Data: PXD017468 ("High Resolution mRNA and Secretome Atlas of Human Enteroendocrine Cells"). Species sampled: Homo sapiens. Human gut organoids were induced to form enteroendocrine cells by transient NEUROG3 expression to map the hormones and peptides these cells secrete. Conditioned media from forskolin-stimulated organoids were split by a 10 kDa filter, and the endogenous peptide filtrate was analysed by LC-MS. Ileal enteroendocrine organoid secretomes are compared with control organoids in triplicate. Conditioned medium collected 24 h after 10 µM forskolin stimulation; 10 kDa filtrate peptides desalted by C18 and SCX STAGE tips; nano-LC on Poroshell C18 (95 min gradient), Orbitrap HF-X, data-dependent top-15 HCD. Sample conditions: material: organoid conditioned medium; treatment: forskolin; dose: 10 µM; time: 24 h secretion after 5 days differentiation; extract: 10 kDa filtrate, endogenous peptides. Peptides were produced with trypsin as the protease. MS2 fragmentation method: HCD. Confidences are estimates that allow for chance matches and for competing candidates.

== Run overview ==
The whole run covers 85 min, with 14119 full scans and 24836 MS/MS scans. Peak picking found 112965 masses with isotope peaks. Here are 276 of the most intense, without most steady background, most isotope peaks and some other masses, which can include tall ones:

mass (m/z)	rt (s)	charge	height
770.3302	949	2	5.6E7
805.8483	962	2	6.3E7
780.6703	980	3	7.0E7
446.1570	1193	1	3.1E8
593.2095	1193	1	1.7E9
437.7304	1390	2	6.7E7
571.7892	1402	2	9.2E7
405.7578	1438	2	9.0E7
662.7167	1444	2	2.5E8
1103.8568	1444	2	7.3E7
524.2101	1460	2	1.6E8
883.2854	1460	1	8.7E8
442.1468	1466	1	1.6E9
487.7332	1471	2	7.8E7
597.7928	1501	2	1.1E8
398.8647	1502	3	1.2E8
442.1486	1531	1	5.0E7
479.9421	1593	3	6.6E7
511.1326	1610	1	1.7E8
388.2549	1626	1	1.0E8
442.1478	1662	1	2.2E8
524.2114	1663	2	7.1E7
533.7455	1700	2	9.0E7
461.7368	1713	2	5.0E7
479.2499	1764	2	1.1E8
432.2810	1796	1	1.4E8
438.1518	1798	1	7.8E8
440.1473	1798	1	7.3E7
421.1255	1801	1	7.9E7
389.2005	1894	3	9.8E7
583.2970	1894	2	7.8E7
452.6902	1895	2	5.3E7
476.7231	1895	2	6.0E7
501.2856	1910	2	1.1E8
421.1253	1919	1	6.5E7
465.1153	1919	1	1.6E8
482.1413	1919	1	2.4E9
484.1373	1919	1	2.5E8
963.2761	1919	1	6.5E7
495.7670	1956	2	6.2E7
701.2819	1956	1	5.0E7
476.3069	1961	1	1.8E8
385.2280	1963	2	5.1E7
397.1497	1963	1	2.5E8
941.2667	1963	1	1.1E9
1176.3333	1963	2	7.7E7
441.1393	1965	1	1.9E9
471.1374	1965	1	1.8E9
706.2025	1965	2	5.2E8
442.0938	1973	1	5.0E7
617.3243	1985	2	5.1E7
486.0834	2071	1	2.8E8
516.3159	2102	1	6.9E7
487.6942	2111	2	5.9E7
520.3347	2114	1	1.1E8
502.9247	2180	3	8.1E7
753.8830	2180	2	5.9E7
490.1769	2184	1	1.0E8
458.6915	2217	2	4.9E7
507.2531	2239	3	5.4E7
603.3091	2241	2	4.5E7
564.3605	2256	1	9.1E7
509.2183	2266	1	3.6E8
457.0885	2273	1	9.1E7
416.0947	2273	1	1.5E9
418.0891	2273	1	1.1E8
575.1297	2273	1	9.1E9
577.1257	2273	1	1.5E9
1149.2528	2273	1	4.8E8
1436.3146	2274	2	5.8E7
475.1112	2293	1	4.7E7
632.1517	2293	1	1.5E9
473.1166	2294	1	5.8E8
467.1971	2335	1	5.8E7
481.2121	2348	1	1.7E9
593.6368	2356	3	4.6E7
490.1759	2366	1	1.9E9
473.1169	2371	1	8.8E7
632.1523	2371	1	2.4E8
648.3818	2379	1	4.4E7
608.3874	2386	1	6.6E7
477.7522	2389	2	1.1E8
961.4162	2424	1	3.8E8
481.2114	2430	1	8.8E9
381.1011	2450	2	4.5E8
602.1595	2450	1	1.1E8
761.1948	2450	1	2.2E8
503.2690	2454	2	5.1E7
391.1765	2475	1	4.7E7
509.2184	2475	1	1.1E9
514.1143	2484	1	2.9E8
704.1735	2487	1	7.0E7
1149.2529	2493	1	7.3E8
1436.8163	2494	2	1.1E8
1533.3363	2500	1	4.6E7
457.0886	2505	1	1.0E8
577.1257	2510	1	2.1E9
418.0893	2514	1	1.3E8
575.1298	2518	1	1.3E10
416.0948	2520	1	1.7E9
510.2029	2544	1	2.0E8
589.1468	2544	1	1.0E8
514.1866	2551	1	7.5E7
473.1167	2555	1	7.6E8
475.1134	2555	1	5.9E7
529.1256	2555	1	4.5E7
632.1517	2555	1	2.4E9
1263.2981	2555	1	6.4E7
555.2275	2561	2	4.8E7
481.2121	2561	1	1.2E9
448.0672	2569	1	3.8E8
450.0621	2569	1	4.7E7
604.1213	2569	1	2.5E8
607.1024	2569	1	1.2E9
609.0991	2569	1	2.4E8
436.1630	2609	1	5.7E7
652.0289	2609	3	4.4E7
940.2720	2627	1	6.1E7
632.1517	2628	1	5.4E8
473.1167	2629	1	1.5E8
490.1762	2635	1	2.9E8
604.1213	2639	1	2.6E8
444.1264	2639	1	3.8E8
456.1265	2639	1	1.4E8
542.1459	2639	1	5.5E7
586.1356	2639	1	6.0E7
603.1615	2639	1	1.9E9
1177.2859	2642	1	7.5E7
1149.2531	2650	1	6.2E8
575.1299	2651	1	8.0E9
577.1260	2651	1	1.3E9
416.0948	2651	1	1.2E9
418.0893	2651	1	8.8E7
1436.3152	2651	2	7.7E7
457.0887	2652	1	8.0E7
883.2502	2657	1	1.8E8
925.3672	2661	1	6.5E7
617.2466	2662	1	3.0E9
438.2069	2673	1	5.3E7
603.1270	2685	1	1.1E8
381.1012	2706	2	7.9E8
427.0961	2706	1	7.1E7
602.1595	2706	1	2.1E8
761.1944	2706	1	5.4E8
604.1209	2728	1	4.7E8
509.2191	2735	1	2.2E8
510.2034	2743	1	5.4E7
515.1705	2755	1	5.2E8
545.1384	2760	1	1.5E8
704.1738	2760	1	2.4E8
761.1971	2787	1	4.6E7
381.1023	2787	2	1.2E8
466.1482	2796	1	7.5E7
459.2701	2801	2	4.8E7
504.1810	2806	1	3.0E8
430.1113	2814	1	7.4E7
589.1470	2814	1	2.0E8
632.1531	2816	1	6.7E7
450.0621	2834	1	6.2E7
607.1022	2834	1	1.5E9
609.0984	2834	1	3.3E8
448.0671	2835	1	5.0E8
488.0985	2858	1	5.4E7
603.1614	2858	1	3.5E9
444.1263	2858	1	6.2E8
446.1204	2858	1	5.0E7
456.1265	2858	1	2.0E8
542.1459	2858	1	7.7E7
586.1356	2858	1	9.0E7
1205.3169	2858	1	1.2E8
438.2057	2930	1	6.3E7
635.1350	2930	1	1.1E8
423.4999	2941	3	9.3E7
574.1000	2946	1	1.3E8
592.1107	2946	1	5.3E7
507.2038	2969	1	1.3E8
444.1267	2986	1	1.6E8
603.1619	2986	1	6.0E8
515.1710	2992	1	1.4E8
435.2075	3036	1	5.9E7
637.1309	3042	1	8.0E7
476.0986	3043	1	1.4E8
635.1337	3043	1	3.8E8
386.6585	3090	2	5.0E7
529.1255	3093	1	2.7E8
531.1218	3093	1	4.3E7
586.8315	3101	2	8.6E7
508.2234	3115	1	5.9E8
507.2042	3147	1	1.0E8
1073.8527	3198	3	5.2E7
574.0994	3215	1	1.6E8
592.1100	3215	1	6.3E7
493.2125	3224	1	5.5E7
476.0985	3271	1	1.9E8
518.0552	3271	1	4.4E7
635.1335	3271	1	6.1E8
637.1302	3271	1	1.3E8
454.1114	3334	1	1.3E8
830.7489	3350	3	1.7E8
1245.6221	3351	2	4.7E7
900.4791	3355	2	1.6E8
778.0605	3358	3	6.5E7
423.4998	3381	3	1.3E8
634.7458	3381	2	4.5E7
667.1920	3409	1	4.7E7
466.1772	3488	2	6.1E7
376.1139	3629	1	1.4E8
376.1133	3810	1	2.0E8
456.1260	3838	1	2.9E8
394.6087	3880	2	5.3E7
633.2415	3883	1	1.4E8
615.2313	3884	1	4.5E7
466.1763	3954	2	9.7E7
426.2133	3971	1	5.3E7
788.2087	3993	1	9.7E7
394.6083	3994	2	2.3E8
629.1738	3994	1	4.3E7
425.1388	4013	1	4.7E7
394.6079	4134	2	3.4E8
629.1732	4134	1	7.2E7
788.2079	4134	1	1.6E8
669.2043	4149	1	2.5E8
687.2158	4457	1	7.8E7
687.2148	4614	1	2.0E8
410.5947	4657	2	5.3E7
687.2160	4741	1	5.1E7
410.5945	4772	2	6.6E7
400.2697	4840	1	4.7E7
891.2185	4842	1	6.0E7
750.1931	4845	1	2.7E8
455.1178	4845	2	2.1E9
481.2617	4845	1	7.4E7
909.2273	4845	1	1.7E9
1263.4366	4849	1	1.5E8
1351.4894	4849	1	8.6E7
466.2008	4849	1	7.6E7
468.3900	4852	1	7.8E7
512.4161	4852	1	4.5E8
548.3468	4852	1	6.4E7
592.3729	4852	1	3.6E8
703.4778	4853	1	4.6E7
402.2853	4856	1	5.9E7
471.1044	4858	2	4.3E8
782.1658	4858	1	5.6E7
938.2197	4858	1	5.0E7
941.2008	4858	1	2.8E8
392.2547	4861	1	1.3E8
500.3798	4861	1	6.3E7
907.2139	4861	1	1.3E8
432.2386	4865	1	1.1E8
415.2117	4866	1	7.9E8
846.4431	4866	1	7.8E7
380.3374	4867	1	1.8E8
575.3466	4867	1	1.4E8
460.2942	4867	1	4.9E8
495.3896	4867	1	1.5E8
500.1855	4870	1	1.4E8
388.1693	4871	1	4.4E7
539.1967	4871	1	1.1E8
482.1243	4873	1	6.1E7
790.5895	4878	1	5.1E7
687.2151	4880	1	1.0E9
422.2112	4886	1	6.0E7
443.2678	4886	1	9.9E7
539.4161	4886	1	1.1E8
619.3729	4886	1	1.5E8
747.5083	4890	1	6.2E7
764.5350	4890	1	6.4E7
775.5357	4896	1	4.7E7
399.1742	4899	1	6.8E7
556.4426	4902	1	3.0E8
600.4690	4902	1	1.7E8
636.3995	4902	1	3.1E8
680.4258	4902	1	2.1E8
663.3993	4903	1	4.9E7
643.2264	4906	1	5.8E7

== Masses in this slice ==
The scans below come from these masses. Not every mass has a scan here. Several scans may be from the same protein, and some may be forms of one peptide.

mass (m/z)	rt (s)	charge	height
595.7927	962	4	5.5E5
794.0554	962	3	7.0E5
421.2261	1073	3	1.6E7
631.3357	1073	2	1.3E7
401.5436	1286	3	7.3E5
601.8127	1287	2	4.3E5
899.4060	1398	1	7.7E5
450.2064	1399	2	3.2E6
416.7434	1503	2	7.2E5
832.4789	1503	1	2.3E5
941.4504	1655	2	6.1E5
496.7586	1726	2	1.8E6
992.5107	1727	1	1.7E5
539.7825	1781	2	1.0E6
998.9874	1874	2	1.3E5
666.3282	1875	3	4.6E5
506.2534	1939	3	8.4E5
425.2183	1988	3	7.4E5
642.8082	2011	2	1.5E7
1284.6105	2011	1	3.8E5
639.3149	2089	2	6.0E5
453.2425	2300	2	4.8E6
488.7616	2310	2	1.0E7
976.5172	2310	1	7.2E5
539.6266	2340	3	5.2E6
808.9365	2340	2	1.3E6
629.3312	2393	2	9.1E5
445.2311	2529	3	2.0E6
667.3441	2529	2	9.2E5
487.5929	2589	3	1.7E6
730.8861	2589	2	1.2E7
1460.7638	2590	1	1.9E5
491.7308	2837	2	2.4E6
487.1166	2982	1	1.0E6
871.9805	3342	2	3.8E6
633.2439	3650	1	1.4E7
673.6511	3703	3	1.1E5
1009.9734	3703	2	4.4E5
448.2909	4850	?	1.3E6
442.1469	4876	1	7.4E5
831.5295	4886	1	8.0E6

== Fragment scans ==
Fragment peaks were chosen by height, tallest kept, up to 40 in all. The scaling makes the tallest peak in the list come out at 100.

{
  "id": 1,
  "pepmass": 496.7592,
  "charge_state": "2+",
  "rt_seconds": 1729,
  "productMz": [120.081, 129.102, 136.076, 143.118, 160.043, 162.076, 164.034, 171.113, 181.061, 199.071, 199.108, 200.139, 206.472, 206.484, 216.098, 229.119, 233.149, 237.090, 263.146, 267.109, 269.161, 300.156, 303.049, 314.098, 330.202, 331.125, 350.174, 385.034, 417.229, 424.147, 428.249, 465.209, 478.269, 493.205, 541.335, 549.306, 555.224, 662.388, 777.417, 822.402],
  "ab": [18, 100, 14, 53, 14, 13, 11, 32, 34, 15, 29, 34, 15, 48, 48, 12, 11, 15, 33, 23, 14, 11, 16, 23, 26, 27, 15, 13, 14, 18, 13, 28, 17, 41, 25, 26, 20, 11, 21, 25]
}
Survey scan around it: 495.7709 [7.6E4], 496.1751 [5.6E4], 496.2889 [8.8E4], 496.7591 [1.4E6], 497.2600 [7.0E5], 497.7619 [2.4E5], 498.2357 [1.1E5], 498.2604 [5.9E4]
Best match: SQDLAKIM(+15.99)A (0.99)
Source protein: Keratin, type I cytoskeletal 18 (KRT18, P05783) (or a close relative)
Assigned peaks: 237.09 -> y2, 350.17 -> y3, 478.27 -> y4, 549.31 -> y5, 662.39 -> y6, 777.42 -> y7, 216.10 -> b2, 331.13 -> b3, 199.07 -> b2-NH3, 314.10 -> b3-NH3, 300.16 -> internal-DLA, 428.25 -> internal-DLAK

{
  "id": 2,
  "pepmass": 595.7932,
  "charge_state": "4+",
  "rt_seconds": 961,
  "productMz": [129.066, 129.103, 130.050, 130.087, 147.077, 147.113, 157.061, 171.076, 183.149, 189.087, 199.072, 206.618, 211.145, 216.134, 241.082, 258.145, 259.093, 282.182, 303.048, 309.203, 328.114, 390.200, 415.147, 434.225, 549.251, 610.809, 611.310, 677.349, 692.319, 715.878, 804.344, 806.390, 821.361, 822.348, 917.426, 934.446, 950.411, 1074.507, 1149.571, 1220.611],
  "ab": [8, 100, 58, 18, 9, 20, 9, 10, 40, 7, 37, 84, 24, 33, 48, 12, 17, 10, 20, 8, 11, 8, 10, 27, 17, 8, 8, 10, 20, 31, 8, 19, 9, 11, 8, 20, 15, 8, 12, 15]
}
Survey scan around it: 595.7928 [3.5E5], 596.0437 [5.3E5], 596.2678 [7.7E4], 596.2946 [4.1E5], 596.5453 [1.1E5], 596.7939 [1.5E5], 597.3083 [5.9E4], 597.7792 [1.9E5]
Best match: (+42.01)-SESSSKSSQPLASKQEKDGTEK (0.99)
Source protein: High mobility group protein HMG-I/HMG-Y (HMGA1, P17096)
Assigned peaks: 147.11 -> y1, 434.23 -> y4, 549.25 -> y5, 677.35 -> y6, 806.39 -> y7, 934.45 -> y8, 1149.57 -> y10, 1220.61 -> y11, 610.81 -> y11²⁺, 715.88 -> y13²⁺, 130.05 -> b1, 259.09 -> b2, 822.35 -> b8, 950.41 -> b9, 611.31 -> b17³⁺, 129.10 -> y1-H2O, 130.09 -> y1-NH3, 258.15 -> y2-H2O, 917.43 -> y8-NH3, 241.08 -> b2-H2O, 328.11 -> b3-H2O, 415.15 -> b4-H2O, 804.34 -> b8-H2O, 183.15 -> internal-PL-CO, 211.15 -> internal-PL, 216.13 -> internal-SK, 282.18 -> internal-PLA, 390.20 -> internal-SSSK

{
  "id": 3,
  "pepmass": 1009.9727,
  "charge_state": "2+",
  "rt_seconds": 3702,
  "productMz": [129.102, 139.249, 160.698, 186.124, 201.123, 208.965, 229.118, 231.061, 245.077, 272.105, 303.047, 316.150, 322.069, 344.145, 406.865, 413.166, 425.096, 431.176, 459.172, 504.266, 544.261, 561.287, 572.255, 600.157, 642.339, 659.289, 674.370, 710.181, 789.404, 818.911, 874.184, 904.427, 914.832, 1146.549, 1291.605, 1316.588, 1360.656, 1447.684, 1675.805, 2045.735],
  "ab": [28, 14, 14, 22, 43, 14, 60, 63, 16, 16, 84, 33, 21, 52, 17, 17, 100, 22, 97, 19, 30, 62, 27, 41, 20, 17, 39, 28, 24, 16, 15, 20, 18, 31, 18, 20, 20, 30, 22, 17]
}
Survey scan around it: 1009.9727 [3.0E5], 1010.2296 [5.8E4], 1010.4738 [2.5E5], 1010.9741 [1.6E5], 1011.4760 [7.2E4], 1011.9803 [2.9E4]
Best match: DDIDLSDVELDDLGKDEL (0.99)
Source protein: Protein disulfide-isomerase A6 (PDIA6, Q15084)
Assigned peaks: 504.27 -> y4, 561.29 -> y5, 674.37 -> y6, 789.40 -> y7, 904.43 -> y8, 1146.55 -> y10, 1360.66 -> y12, 1447.68 -> y13, 1675.81 -> y15, 231.06 -> b2, 344.15 -> b3, 459.17 -> b4, 572.26 -> b5, 659.29 -> b6, 544.26 -> y5-NH3, 316.15 -> a3, 431.18 -> a4, 186.12 -> internal-GK, 201.12 -> internal-LS, 229.12 -> internal-DI, 245.08 -> internal-DE

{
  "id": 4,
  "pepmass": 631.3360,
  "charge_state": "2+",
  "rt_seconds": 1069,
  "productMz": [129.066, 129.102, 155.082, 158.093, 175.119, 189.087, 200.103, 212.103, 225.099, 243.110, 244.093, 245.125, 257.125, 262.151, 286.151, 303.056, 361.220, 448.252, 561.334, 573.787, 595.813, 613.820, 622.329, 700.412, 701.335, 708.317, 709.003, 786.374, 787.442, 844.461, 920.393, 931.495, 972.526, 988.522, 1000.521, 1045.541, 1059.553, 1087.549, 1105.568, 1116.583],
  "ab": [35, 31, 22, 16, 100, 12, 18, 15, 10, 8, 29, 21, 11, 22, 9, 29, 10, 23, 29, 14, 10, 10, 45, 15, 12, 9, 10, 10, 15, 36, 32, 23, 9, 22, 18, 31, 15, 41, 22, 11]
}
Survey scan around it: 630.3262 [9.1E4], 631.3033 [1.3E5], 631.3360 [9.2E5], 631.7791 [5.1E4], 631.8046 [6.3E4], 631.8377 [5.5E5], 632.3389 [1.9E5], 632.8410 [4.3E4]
Best match: AGAGGSGSRISVSR (0.99)
Source protein: Keratin, type I cytoskeletal 18 (KRT18, P05783) (or a close relative)
Assigned peaks: 175.12 -> y1, 262.15 -> y2, 361.22 -> y3, 448.25 -> y4, 561.33 -> y5, 595.81 -> y13²⁺, 129.07 -> b2, 200.10 -> b3, 257.13 -> b4, 701.34 -> b9, 1000.52 -> b12, 1087.55 -> b13, 158.09 -> y1-NH3, 245.13 -> y2-NH3, 700.41 -> y6-NH3, 787.44 -> y7-NH3, 844.46 -> y8-NH3, 931.50 -> y9-NH3, 988.52 -> y10-NH3, 1045.54 -> y11-NH3, 1116.58 -> y12-NH3, 972.53 -> a12, 1059.55 -> a13, 622.33 -> precursor-H2O²⁺, 243.11 -> internal-GAGG

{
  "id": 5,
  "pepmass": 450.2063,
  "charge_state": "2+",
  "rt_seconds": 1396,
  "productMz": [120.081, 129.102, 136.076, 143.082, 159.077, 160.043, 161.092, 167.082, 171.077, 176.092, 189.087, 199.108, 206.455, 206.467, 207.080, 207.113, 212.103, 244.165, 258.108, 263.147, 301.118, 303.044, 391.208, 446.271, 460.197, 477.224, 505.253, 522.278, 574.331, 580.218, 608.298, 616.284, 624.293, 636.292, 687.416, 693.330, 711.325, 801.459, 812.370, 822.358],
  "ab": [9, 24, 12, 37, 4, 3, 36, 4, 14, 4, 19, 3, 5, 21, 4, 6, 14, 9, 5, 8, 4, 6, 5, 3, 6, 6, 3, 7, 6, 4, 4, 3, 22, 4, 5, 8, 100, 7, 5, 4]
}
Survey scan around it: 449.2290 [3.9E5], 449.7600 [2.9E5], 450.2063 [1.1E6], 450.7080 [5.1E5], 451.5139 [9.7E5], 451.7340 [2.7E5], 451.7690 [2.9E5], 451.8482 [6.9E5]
Best match: STSFRGGMG (0.99)
Source protein: Keratin, type I cytoskeletal 18 (KRT18, P05783) (or a close relative)
Assigned peaks: 207.08 -> y2, 477.22 -> y5, 624.29 -> y6, 711.33 -> y7, 812.37 -> y8, 189.09 -> b2, 693.33 -> b7, 460.20 -> y5-NH3, 171.08 -> b2-H2O, 258.11 -> b3-H2O, 161.09 -> a2, 391.21 -> internal-SFR, 120.08 -> Imm-F

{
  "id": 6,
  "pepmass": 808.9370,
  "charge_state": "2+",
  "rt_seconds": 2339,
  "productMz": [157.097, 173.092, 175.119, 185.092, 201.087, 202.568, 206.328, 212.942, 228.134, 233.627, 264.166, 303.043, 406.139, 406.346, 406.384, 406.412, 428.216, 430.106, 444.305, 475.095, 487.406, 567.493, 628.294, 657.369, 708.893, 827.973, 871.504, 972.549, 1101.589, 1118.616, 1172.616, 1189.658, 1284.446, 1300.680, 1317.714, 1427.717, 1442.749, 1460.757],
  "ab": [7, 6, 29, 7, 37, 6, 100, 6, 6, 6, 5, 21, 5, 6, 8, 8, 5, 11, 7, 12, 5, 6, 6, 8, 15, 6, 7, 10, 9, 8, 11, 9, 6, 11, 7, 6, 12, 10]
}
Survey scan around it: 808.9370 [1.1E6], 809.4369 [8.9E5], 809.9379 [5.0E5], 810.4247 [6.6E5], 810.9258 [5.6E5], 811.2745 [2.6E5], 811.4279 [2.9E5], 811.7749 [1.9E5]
Best match: AEVGAAETTLTELRR (0.99)
Source protein: Keratin, type I cytoskeletal 18 (KRT18, P05783) (or a close relative)
Assigned peaks: 175.12 -> y1, 444.31 -> y3, 1118.62 -> y9, 1189.66 -> y10, 1317.71 -> y12, 708.89 -> y13²⁺, 201.09 -> b2, 428.22 -> b5, 628.29 -> b7, 1442.75 -> b14, 657.37 -> y5-NH3, 871.50 -> y7-NH3, 972.55 -> y8-NH3, 1101.59 -> y9-NH3, 1300.68 -> y12-NH3, 173.09 -> a2, 157.10 -> internal-VG, 228.13 -> internal-VGA

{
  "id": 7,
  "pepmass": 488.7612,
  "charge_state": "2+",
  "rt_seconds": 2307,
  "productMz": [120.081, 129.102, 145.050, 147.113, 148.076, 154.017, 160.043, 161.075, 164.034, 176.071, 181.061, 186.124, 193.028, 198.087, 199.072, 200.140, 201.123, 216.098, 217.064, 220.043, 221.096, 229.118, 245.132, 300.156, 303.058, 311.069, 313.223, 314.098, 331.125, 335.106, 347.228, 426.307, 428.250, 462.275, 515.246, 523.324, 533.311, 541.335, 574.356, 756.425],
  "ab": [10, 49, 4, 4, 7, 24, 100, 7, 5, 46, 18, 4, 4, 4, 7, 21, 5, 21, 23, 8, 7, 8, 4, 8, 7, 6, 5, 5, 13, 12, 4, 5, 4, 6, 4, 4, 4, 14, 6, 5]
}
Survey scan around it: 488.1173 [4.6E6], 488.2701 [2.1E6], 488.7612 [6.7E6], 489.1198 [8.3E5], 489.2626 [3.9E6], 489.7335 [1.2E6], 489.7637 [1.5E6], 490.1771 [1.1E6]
Against scan 1, the neutral mass is about 16.00 Da lighter. Recurring here: scan 1's b2 and b3. Moved by the same mass: scan 1's y2 to 221.10, y4 to 462.28, y5 to 533.31.
Best match: SQDLAKIMA (0.99)
Source protein: Keratin, type I cytoskeletal 18 (KRT18, P05783) (or a close relative)
Assigned peaks: 221.10 -> y2, 462.28 -> y4, 533.31 -> y5, 216.10 -> b2, 331.13 -> b3, 515.25 -> b5, 756.43 -> b7, 198.09 -> b2-H2O, 199.07 -> b2-NH3, 314.10 -> b3-NH3

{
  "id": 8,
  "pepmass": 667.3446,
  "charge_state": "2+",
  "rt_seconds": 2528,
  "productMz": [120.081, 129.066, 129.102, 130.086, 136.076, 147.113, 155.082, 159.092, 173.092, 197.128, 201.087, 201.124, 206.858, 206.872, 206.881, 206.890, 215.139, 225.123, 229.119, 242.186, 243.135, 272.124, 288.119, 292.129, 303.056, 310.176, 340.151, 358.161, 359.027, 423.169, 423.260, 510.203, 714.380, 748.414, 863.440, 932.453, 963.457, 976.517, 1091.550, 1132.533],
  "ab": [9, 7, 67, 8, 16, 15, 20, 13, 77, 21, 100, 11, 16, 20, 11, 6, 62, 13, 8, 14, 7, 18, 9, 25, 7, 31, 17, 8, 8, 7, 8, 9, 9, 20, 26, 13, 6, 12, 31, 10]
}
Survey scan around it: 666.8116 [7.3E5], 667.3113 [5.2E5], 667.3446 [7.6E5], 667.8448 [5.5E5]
Best match: EIDLDSMRNLK (0.99)
Source protein: Keratin, type I cytoskeletal 18 (KRT18, P05783) (or a close relative)
Assigned peaks: 147.11 -> y1, 748.41 -> y6, 863.44 -> y7, 976.52 -> y8, 1091.55 -> y9, 243.14 -> b2, 358.16 -> b3, 129.10 -> y1-H2O, 130.09 -> y1-NH3, 242.19 -> y2-H2O, 225.12 -> b2-H2O, 340.15 -> b3-H2O, 215.14 -> a2

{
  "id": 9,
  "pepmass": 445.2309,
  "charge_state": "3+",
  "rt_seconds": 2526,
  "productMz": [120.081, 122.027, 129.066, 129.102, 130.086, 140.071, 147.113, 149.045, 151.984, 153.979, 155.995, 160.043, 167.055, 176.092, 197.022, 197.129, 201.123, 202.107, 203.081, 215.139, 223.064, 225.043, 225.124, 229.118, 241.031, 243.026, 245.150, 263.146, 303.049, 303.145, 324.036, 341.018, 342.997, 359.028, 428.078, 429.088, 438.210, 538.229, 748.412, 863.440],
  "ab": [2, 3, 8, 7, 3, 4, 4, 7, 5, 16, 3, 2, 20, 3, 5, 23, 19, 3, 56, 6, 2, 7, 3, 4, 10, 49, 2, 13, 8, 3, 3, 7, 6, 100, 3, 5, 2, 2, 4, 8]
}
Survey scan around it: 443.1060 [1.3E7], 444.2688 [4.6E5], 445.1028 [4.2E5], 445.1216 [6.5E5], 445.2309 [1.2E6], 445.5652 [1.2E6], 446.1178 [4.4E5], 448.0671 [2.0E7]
The same neutral mass as scan 8, at another charge and at about the same time. Recurring here: scan 8's y1, y6 and y7.
Best match: EIDLDSMRNLK (0.80)
Source protein: Keratin, type I cytoskeletal 18 (KRT18, P05783) (or a close relative), if the peptide is right
Assigned peaks: 147.11 -> y1, 748.41 -> y6, 863.44 -> y7, 129.10 -> y1-H2O, 130.09 -> y1-NH3, 225.12 -> b2-H2O, 215.14 -> a2

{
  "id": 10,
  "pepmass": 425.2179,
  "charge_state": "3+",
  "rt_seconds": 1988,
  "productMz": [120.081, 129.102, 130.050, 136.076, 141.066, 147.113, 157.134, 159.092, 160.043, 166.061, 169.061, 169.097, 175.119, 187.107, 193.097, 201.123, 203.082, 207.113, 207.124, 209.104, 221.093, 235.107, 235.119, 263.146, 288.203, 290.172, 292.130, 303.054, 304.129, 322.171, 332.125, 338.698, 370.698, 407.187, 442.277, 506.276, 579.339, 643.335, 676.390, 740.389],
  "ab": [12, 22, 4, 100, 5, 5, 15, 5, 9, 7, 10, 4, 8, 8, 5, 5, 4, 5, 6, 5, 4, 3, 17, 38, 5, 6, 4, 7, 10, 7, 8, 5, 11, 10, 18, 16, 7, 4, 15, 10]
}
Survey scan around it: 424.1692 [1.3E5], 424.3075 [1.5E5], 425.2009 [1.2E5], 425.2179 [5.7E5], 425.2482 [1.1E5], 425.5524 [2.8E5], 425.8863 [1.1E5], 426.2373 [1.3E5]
Best match: EGYALPHAIM(+15.99)R (0.75)
Source protein: Actin, alpha skeletal muscle (ACTA1, P68133) (or a close relative), if the peptide is right
Assigned peaks: 175.12 -> y1, 506.28 -> y4, 643.34 -> y5, 322.17 -> y5²⁺, 740.39 -> y6, 370.70 -> y6²⁺, 442.28 -> y4-CH4SO, 579.34 -> y5-CH4SO, 290.17 -> y5-CH4SO²⁺, 676.39 -> y6-CH4SO, 338.70 -> y6-CH4SO²⁺, 169.06 -> b2-H2O, 332.13 -> b3-H2O, 292.13 -> internal-GYA, 136.08 -> Imm-Y

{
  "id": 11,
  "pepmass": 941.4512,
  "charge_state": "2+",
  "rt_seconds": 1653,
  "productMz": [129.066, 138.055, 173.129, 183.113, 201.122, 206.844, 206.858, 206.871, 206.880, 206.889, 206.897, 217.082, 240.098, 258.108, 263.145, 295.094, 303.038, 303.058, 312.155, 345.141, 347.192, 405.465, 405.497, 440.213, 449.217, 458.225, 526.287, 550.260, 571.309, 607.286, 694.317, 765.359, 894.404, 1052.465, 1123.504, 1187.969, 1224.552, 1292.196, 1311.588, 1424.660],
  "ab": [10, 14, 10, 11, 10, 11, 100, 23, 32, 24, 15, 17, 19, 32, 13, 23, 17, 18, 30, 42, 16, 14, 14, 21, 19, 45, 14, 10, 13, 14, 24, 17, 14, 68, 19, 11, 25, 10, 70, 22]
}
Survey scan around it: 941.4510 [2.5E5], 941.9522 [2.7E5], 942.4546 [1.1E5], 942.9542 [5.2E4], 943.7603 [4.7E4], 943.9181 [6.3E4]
Best match: LSEQISTAGTEASGTGNMK (0.99)
Source protein: Glycogen phosphorylase, liver form (PYGL, P06737) (or a close relative)
Assigned peaks: 449.22 -> y4, 550.26 -> y5, 607.29 -> y6, 694.32 -> y7, 765.36 -> y8, 894.40 -> y9, 1052.47 -> y11, 1123.50 -> y12, 1224.55 -> y13, 1311.59 -> y14, 1424.66 -> y15, 201.12 -> b2, 458.23 -> b4, 571.31 -> b5, 183.11 -> b2-H2O, 312.16 -> b3-H2O, 440.21 -> b4-H2O, 173.13 -> a2, 129.07 -> internal-AG, 217.08 -> internal-SE, 240.10 -> internal-EQ-H2O, 258.11 -> internal-EQ, 345.14 -> internal-SEQ

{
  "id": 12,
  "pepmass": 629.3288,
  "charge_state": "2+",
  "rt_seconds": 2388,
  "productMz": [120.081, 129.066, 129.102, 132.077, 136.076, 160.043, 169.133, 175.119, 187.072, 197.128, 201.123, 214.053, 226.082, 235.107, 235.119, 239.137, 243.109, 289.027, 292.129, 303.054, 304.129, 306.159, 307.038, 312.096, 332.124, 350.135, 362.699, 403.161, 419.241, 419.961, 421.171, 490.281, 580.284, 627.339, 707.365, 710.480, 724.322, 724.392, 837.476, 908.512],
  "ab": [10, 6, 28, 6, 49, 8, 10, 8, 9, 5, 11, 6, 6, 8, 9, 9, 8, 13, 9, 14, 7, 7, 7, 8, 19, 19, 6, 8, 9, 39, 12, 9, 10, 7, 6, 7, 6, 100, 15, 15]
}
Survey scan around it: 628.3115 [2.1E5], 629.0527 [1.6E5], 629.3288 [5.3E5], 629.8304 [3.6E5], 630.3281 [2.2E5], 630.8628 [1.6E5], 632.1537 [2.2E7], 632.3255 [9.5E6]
Best match: EGYALPHAIMR (0.99)
Source protein: Actin, alpha skeletal muscle (ACTA1, P68133) (or a close relative)
Assigned peaks: 175.12 -> y1, 306.16 -> y2, 419.24 -> y3, 490.28 -> y4, 627.34 -> y5, 724.39 -> y6, 362.70 -> y6²⁺, 837.48 -> y7, 908.51 -> y8, 187.07 -> b2, 350.14 -> b3, 421.17 -> b4, 707.37 -> y6-NH3, 332.12 -> b3-H2O, 403.16 -> b4-H2O, 235.11 -> internal-YA, 235.12 -> internal-PH, 292.13 -> internal-GYA, 136.08 -> Imm-Y

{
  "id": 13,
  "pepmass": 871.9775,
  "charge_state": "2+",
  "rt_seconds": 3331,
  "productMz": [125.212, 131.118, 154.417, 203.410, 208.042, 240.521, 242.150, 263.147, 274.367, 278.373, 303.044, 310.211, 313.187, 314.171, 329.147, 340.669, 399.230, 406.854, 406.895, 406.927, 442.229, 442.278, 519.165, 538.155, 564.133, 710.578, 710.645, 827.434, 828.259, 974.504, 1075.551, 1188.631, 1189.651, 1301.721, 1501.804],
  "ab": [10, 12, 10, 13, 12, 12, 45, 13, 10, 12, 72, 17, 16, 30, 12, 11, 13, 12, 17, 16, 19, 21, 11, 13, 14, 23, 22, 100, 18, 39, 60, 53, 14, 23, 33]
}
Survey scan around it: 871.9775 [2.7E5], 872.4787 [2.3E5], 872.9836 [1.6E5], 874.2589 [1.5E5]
Best match: IQAELLTFPNSSPGLR (0.99)
Source protein: Cadherin-1 (CDH1, P12830)
Assigned peaks: 442.28 -> y4, 827.43 -> y8, 974.50 -> y9, 1075.55 -> y10, 1188.63 -> y11, 1301.72 -> y12, 1501.80 -> y14, 242.15 -> b2, 313.19 -> b3, 442.23 -> b4, 314.17 -> internal-AEL, 329.15 -> internal-QAE

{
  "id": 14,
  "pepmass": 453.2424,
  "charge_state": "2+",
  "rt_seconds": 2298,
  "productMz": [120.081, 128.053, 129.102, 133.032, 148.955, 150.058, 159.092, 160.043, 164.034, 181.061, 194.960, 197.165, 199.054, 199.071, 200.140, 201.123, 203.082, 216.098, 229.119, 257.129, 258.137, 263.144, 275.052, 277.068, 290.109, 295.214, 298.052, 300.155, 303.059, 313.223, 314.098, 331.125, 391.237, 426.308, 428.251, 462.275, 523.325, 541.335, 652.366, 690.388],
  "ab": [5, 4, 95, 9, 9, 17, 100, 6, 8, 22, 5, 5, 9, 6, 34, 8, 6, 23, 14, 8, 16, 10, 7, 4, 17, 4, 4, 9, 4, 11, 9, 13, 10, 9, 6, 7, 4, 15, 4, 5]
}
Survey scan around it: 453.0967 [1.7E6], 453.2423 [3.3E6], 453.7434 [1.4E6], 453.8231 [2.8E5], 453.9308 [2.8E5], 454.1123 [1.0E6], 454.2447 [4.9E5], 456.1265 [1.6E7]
Compared with scan 7, the neutral mass is about 71.04 Da lighter. Recurring here: that scan's b2 and b3. Shifted by that mass: that scan's y2 to 150.06 (y1 here), y4 to 391.24 (y3 here), y5 to 462.28 (y4 here).
Best match: SQDLAKIM (0.99)
Source protein: Keratin, type I cytoskeletal 18 (KRT18, P05783) (or a close relative)
Assigned peaks: 150.06 -> y1, 263.14 -> y2, 391.24 -> y3, 462.28 -> y4, 690.39 -> y6, 216.10 -> b2, 331.13 -> b3, 199.07 -> b2-NH3, 314.10 -> b3-NH3

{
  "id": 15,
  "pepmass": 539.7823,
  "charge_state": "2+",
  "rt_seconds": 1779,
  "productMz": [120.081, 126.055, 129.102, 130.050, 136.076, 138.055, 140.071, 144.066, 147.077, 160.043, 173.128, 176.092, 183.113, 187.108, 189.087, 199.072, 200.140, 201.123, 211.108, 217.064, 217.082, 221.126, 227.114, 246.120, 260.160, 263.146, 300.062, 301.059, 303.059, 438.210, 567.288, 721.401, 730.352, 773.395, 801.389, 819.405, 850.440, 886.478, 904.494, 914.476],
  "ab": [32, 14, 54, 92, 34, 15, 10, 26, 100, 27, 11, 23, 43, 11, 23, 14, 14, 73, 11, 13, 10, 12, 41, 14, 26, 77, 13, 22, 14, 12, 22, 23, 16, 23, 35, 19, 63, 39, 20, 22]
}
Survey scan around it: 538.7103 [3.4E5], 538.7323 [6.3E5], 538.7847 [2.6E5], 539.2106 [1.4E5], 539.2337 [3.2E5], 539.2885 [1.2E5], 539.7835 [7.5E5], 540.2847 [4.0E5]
Best match: EVEARYALQ (0.98)
Source protein: Keratin, type I cytoskeletal 18 (KRT18, P05783) (or a close relative)
Assigned peaks: 147.08 -> y1, 260.16 -> y2, 721.40 -> y6, 850.44 -> y7, 819.41 -> b7, 130.05 -> y1-NH3, 211.11 -> b2-H2O, 567.29 -> b5-H2O, 730.35 -> b6-H2O, 801.39 -> b7-H2O, 914.48 -> b8-H2O, 201.12 -> a2, 136.08 -> Imm-Y

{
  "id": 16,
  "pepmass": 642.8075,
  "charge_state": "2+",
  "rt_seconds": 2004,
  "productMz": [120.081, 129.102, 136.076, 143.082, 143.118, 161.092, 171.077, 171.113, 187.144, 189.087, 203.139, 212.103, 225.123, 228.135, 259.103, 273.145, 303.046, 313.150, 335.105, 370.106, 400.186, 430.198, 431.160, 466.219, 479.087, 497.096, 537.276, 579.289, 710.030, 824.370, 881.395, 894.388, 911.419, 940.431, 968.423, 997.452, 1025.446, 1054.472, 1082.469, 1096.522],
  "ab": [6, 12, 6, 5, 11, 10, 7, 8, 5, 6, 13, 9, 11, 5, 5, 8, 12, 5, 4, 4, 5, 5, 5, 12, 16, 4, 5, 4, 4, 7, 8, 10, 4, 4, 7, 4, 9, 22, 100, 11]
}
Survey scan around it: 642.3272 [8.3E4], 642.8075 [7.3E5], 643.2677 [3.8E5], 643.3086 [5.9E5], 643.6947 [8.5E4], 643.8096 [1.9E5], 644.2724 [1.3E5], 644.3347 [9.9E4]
Best match: STSFRGGMGSGGLA (0.99)
Source protein: Keratin, type I cytoskeletal 18 (KRT18, P05783) (or a close relative)
Assigned peaks: 203.14 -> y2, 1096.52 -> y12, 189.09 -> b2, 579.29 -> b5, 824.37 -> b8, 881.40 -> b9, 968.42 -> b10, 1025.45 -> b11, 1082.47 -> b12, 171.08 -> b2-H2O, 161.09 -> a2, 940.43 -> a10, 997.45 -> a11, 1054.47 -> a12, 143.12 -> internal-GL-CO, 171.11 -> internal-GL, 228.14 -> internal-GGL, 259.10 -> internal-GSGG, 120.08 -> Imm-F

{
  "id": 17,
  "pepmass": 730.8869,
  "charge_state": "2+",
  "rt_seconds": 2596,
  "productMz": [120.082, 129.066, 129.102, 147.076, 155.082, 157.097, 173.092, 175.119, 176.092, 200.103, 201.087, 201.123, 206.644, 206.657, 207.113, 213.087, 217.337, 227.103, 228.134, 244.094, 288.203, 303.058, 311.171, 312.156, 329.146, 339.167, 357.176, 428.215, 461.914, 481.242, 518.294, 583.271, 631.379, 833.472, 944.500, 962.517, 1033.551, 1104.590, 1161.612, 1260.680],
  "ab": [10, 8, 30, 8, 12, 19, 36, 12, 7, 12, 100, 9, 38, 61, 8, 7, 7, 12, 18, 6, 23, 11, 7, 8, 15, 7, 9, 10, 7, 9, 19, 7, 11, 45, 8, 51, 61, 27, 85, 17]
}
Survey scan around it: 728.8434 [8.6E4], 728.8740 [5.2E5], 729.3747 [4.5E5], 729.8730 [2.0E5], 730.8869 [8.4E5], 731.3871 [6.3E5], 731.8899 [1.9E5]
Against scan 6, this peptide measures about 156.10 Da lighter. The peaks in common include that scan's b2, b5 and y1. Moved by the same mass: scan 6's y3 to 288.20 (y2 here), y9 to 962.52 (y8 here), y10 to 1033.55 (y9 here), y12 to 1161.61 (y11 here).
Best match: AEVGAAETTLTELR (0.99)
Source protein: Keratin, type I cytoskeletal 18 (KRT18, P05783) (or a close relative)
Assigned peaks: 175.12 -> y1, 288.20 -> y2, 518.29 -> y4, 631.38 -> y5, 833.47 -> y7, 962.52 -> y8, 1033.55 -> y9, 1104.59 -> y10, 1161.61 -> y11, 1260.68 -> y12, 201.09 -> b2, 357.18 -> b4, 428.22 -> b5, 944.50 -> y8-H2O, 339.17 -> b4-H2O, 481.24 -> b6-H2O, 173.09 -> a2, 129.07 -> internal-GA, 129.10 -> internal-VG-CO, 157.10 -> internal-VG, 200.10 -> internal-GAA, 228.13 -> internal-VGA, 329.15 -> internal-GAAE

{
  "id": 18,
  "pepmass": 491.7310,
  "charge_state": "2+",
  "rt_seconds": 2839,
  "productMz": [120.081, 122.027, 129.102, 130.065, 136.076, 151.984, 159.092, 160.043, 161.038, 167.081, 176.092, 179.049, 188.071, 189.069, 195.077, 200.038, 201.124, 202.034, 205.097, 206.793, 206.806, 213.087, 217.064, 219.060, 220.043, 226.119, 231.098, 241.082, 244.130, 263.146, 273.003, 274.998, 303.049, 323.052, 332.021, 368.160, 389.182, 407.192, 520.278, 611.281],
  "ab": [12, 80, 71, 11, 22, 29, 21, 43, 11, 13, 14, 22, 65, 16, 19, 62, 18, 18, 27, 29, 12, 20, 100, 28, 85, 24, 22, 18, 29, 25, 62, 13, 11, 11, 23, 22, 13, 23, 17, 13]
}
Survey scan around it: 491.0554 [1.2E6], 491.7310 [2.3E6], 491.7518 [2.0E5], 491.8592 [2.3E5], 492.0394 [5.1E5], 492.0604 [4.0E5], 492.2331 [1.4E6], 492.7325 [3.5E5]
Best match: EELDKYW (0.55)
Source protein: Keratin, type I cytoskeletal 18 (KRT18, P05783) (or a close relative), if the peptide is right
Assigned peaks: 205.10 -> y1, 368.16 -> y2, 611.28 -> y4, 241.08 -> b2-H2O, 231.10 -> a2, 136.08 -> Imm-Y, 159.09 -> Imm-W

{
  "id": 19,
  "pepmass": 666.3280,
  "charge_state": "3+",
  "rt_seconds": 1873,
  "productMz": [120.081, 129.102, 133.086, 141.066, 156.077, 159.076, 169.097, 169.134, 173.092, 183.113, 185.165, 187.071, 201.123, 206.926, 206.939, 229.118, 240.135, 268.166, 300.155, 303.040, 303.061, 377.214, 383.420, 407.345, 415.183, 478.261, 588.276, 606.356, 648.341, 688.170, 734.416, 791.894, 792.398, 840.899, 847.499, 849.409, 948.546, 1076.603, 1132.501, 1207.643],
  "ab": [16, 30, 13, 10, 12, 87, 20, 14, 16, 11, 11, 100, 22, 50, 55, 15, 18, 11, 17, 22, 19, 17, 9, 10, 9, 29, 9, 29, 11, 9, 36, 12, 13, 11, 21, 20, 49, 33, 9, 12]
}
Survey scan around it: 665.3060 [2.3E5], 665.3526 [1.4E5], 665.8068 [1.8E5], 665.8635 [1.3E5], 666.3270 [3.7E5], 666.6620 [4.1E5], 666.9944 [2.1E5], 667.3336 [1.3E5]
Best match: DALDSSNSMQTIQKTTTR (0.99)
Source protein: Keratin, type I cytoskeletal 18 (KRT18, P05783) (or a close relative)
Assigned peaks: 377.21 -> y3, 478.26 -> y4, 606.36 -> y5, 734.42 -> y6, 847.50 -> y7, 948.55 -> y8, 1076.60 -> y9, 1207.64 -> y10, 791.89 -> y14²⁺, 849.41 -> y15²⁺, 187.07 -> b2, 300.16 -> b3, 415.18 -> b4, 840.90 -> y15-NH3²⁺, 159.08 -> a2, 201.12 -> internal-LD-CO, 229.12 -> internal-LD, 792.40 -> y14²⁺ M+1

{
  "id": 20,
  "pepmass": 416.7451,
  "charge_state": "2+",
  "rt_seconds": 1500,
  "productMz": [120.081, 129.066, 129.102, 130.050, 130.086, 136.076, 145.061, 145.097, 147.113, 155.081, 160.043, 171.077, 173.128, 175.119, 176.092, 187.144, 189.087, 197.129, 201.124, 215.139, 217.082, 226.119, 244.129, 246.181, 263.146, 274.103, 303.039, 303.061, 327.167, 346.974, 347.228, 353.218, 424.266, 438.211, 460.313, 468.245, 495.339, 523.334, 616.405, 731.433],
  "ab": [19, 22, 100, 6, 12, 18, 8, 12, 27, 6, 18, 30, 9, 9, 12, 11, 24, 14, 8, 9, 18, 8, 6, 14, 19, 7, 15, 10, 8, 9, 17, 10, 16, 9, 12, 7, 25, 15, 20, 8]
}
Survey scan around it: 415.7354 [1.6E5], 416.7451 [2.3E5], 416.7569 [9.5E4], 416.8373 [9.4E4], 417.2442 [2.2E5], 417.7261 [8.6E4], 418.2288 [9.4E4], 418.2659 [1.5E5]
Best match: TDGVITVK (0.99)
Source protein: Cadherin-1 (CDH1, P12830)
Assigned peaks: 147.11 -> y1, 246.18 -> y2, 347.23 -> y3, 460.31 -> y4, 616.41 -> y6, 731.43 -> y7, 217.08 -> b2, 274.10 -> b3, 129.10 -> y1-H2O, 130.09 -> y1-NH3, 468.25 -> b5-H2O, 189.09 -> a2

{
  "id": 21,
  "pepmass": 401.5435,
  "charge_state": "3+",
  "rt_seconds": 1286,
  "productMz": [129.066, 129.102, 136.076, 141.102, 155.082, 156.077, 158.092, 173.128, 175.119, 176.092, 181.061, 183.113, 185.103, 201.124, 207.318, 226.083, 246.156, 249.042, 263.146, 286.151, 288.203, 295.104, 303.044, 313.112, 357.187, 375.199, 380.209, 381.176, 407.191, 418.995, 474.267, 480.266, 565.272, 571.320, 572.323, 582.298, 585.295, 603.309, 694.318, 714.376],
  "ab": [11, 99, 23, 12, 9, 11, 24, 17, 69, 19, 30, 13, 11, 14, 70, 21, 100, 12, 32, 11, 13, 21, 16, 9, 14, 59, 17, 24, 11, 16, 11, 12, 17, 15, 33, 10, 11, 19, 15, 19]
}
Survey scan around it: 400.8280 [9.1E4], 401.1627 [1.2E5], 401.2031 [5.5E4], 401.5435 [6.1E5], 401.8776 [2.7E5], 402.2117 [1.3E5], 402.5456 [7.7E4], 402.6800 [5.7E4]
Best match: ENSLREVEAR (0.99)
Source protein: Keratin, type I cytoskeletal 18 (KRT18, P05783) (or a close relative)
Assigned peaks: 175.12 -> y1, 246.16 -> y2, 375.20 -> y3, 474.27 -> y4, 603.31 -> y5, 380.21 -> y6²⁺, 480.27 -> y8²⁺, 158.09 -> y1-NH3, 357.19 -> y3-H2O, 585.30 -> y5-H2O, 226.08 -> b2-H2O, 313.11 -> b3-H2O, 582.30 -> b5-H2O

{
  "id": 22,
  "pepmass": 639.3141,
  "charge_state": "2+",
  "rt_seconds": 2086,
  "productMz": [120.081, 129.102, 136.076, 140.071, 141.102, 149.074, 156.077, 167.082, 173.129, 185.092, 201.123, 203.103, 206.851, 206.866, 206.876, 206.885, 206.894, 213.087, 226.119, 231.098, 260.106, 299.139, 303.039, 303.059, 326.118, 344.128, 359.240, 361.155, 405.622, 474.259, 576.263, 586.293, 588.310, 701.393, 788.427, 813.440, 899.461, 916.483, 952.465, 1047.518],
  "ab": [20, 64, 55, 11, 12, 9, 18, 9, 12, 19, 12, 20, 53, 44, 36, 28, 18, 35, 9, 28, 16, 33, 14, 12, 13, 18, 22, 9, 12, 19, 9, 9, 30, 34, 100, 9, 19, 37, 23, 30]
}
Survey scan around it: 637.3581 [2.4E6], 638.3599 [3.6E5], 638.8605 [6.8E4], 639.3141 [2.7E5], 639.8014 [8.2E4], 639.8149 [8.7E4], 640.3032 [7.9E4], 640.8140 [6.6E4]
Best match: ETMQSLNDRLA (0.99)
Source protein: Keratin, type I cytoskeletal 18 (KRT18, P05783) (or a close relative)
Assigned peaks: 359.24 -> y3, 588.31 -> y5, 701.39 -> y6, 788.43 -> y7, 916.48 -> y8, 1047.52 -> y9, 231.10 -> b2, 899.46 -> y8-NH3, 213.09 -> b2-H2O, 344.13 -> b3-H2O, 203.10 -> a2, 361.16 -> internal-TMQ

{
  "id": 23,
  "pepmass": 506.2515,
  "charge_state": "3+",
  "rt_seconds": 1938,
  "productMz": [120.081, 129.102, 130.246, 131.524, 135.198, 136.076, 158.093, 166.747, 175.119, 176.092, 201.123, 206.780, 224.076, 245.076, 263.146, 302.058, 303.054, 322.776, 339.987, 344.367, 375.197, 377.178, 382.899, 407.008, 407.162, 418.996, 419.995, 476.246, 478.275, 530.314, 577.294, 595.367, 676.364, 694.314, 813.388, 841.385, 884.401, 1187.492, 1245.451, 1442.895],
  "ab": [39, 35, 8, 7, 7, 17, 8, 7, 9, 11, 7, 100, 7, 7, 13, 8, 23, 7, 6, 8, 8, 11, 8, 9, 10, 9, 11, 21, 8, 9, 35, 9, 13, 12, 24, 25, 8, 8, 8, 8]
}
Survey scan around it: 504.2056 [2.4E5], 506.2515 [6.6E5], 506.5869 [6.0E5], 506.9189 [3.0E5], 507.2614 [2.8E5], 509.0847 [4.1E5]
Best match: TERGYSFVTTAER (0.99)
Source protein: Actin, alpha skeletal muscle (ACTA1, P68133) (or a close relative)
Assigned peaks: 175.12 -> y1, 375.20 -> y3, 476.25 -> y4, 577.29 -> y5, 676.36 -> y6, 694.31 -> b6, 841.39 -> b7, 158.09 -> y1-NH3, 813.39 -> a7, 120.08 -> Imm-F, 136.08 -> Imm-Y

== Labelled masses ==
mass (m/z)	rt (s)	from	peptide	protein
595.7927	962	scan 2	(+42.01)-SESSSKSSQPLASKQEKDGTEK	HMGA1
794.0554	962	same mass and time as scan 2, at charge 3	(+42.01)-SESSSKSSQPLASKQEKDGTEK	HMGA1
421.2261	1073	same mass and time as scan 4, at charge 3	AGAGGSGSRISVSR	KRT18 (or a close relative)
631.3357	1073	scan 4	AGAGGSGSRISVSR	KRT18 (or a close relative)
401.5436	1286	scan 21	ENSLREVEAR	KRT18 (or a close relative)
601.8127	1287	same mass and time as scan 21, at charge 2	ENSLREVEAR	KRT18 (or a close relative)
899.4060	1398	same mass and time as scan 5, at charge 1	STSFRGGMG	KRT18 (or a close relative)
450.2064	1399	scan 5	STSFRGGMG	KRT18 (or a close relative)
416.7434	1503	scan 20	TDGVITVK	CDH1
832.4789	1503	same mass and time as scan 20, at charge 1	TDGVITVK	CDH1
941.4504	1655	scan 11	LSEQISTAGTEASGTGNMK	PYGL (or a close relative)
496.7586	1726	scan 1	SQDLAKIM(+15.99)A	KRT18 (or a close relative)
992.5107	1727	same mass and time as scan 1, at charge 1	SQDLAKIM(+15.99)A	KRT18 (or a close relative)
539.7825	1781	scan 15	EVEARYALQ	KRT18 (or a close relative)
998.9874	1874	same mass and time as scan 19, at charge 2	DALDSSNSMQTIQKTTTR	KRT18 (or a close relative)
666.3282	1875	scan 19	DALDSSNSMQTIQKTTTR	KRT18 (or a close relative)
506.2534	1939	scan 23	TERGYSFVTTAER	ACTA1 (or a close relative)
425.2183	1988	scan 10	EGYALPHAIM(+15.99)R (uncertain)	ACTA1 (or a close relative), if the peptide is right
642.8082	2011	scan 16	STSFRGGMGSGGLA	KRT18 (or a close relative)
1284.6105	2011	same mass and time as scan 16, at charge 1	STSFRGGMGSGGLA	KRT18 (or a close relative)
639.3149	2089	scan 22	ETMQSLNDRLA	KRT18 (or a close relative)
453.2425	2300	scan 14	SQDLAKIM	KRT18 (or a close relative)
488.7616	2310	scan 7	SQDLAKIMA	KRT18 (or a close relative)
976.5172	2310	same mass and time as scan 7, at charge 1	SQDLAKIMA	KRT18 (or a close relative)
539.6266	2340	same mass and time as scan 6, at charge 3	AEVGAAETTLTELRR	KRT18 (or a close relative)
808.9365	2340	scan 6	AEVGAAETTLTELRR	KRT18 (or a close relative)
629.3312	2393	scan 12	EGYALPHAIMR	ACTA1 (or a close relative)
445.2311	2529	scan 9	EIDLDSMRNLK (uncertain)	KRT18 (or a close relative), if the peptide is right
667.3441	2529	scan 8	EIDLDSMRNLK	KRT18 (or a close relative)
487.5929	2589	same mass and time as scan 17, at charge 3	AEVGAAETTLTELR	KRT18 (or a close relative)
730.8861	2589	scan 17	AEVGAAETTLTELR	KRT18 (or a close relative)
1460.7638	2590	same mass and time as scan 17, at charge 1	AEVGAAETTLTELR	KRT18 (or a close relative)
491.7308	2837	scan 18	EELDKYW (uncertain)	KRT18 (or a close relative), if the peptide is right
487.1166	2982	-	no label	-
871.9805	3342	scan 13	IQAELLTFPNSSPGLR	CDH1
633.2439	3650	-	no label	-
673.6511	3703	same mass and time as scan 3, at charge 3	DDIDLSDVELDDLGKDEL	PDIA6
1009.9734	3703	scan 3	DDIDLSDVELDDLGKDEL	PDIA6
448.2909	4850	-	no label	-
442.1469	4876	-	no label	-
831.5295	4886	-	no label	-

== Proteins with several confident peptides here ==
- Scans 1, 4, 5, 6, 7, 8, 14, 15, 16, 17, 19, 21 and 22: 12 peptides of Keratin, type I cytoskeletal 18 (KRT18, P05783). These scans cover residues 37-64, 82-92, 242-250, 287-301, 307-317, 321-334 and 394-411 of its 430 residues. 1 of the peptides could also come from a close relative. Scans 9 and 18 may belong here too.
- Scans 12 and 23: 2 peptides of Actin, alpha skeletal muscle (ACTA1, P68133). These scans cover residues 169-179 and 196-208 of its 377 residues. Each could also come from a close relative. Scan 10 may belong here too.
- Scans 13 and 20: 2 peptides of Cadherin-1 (CDH1, P12830). These scans cover residues 79-86 and 135-150 of its 882 residues.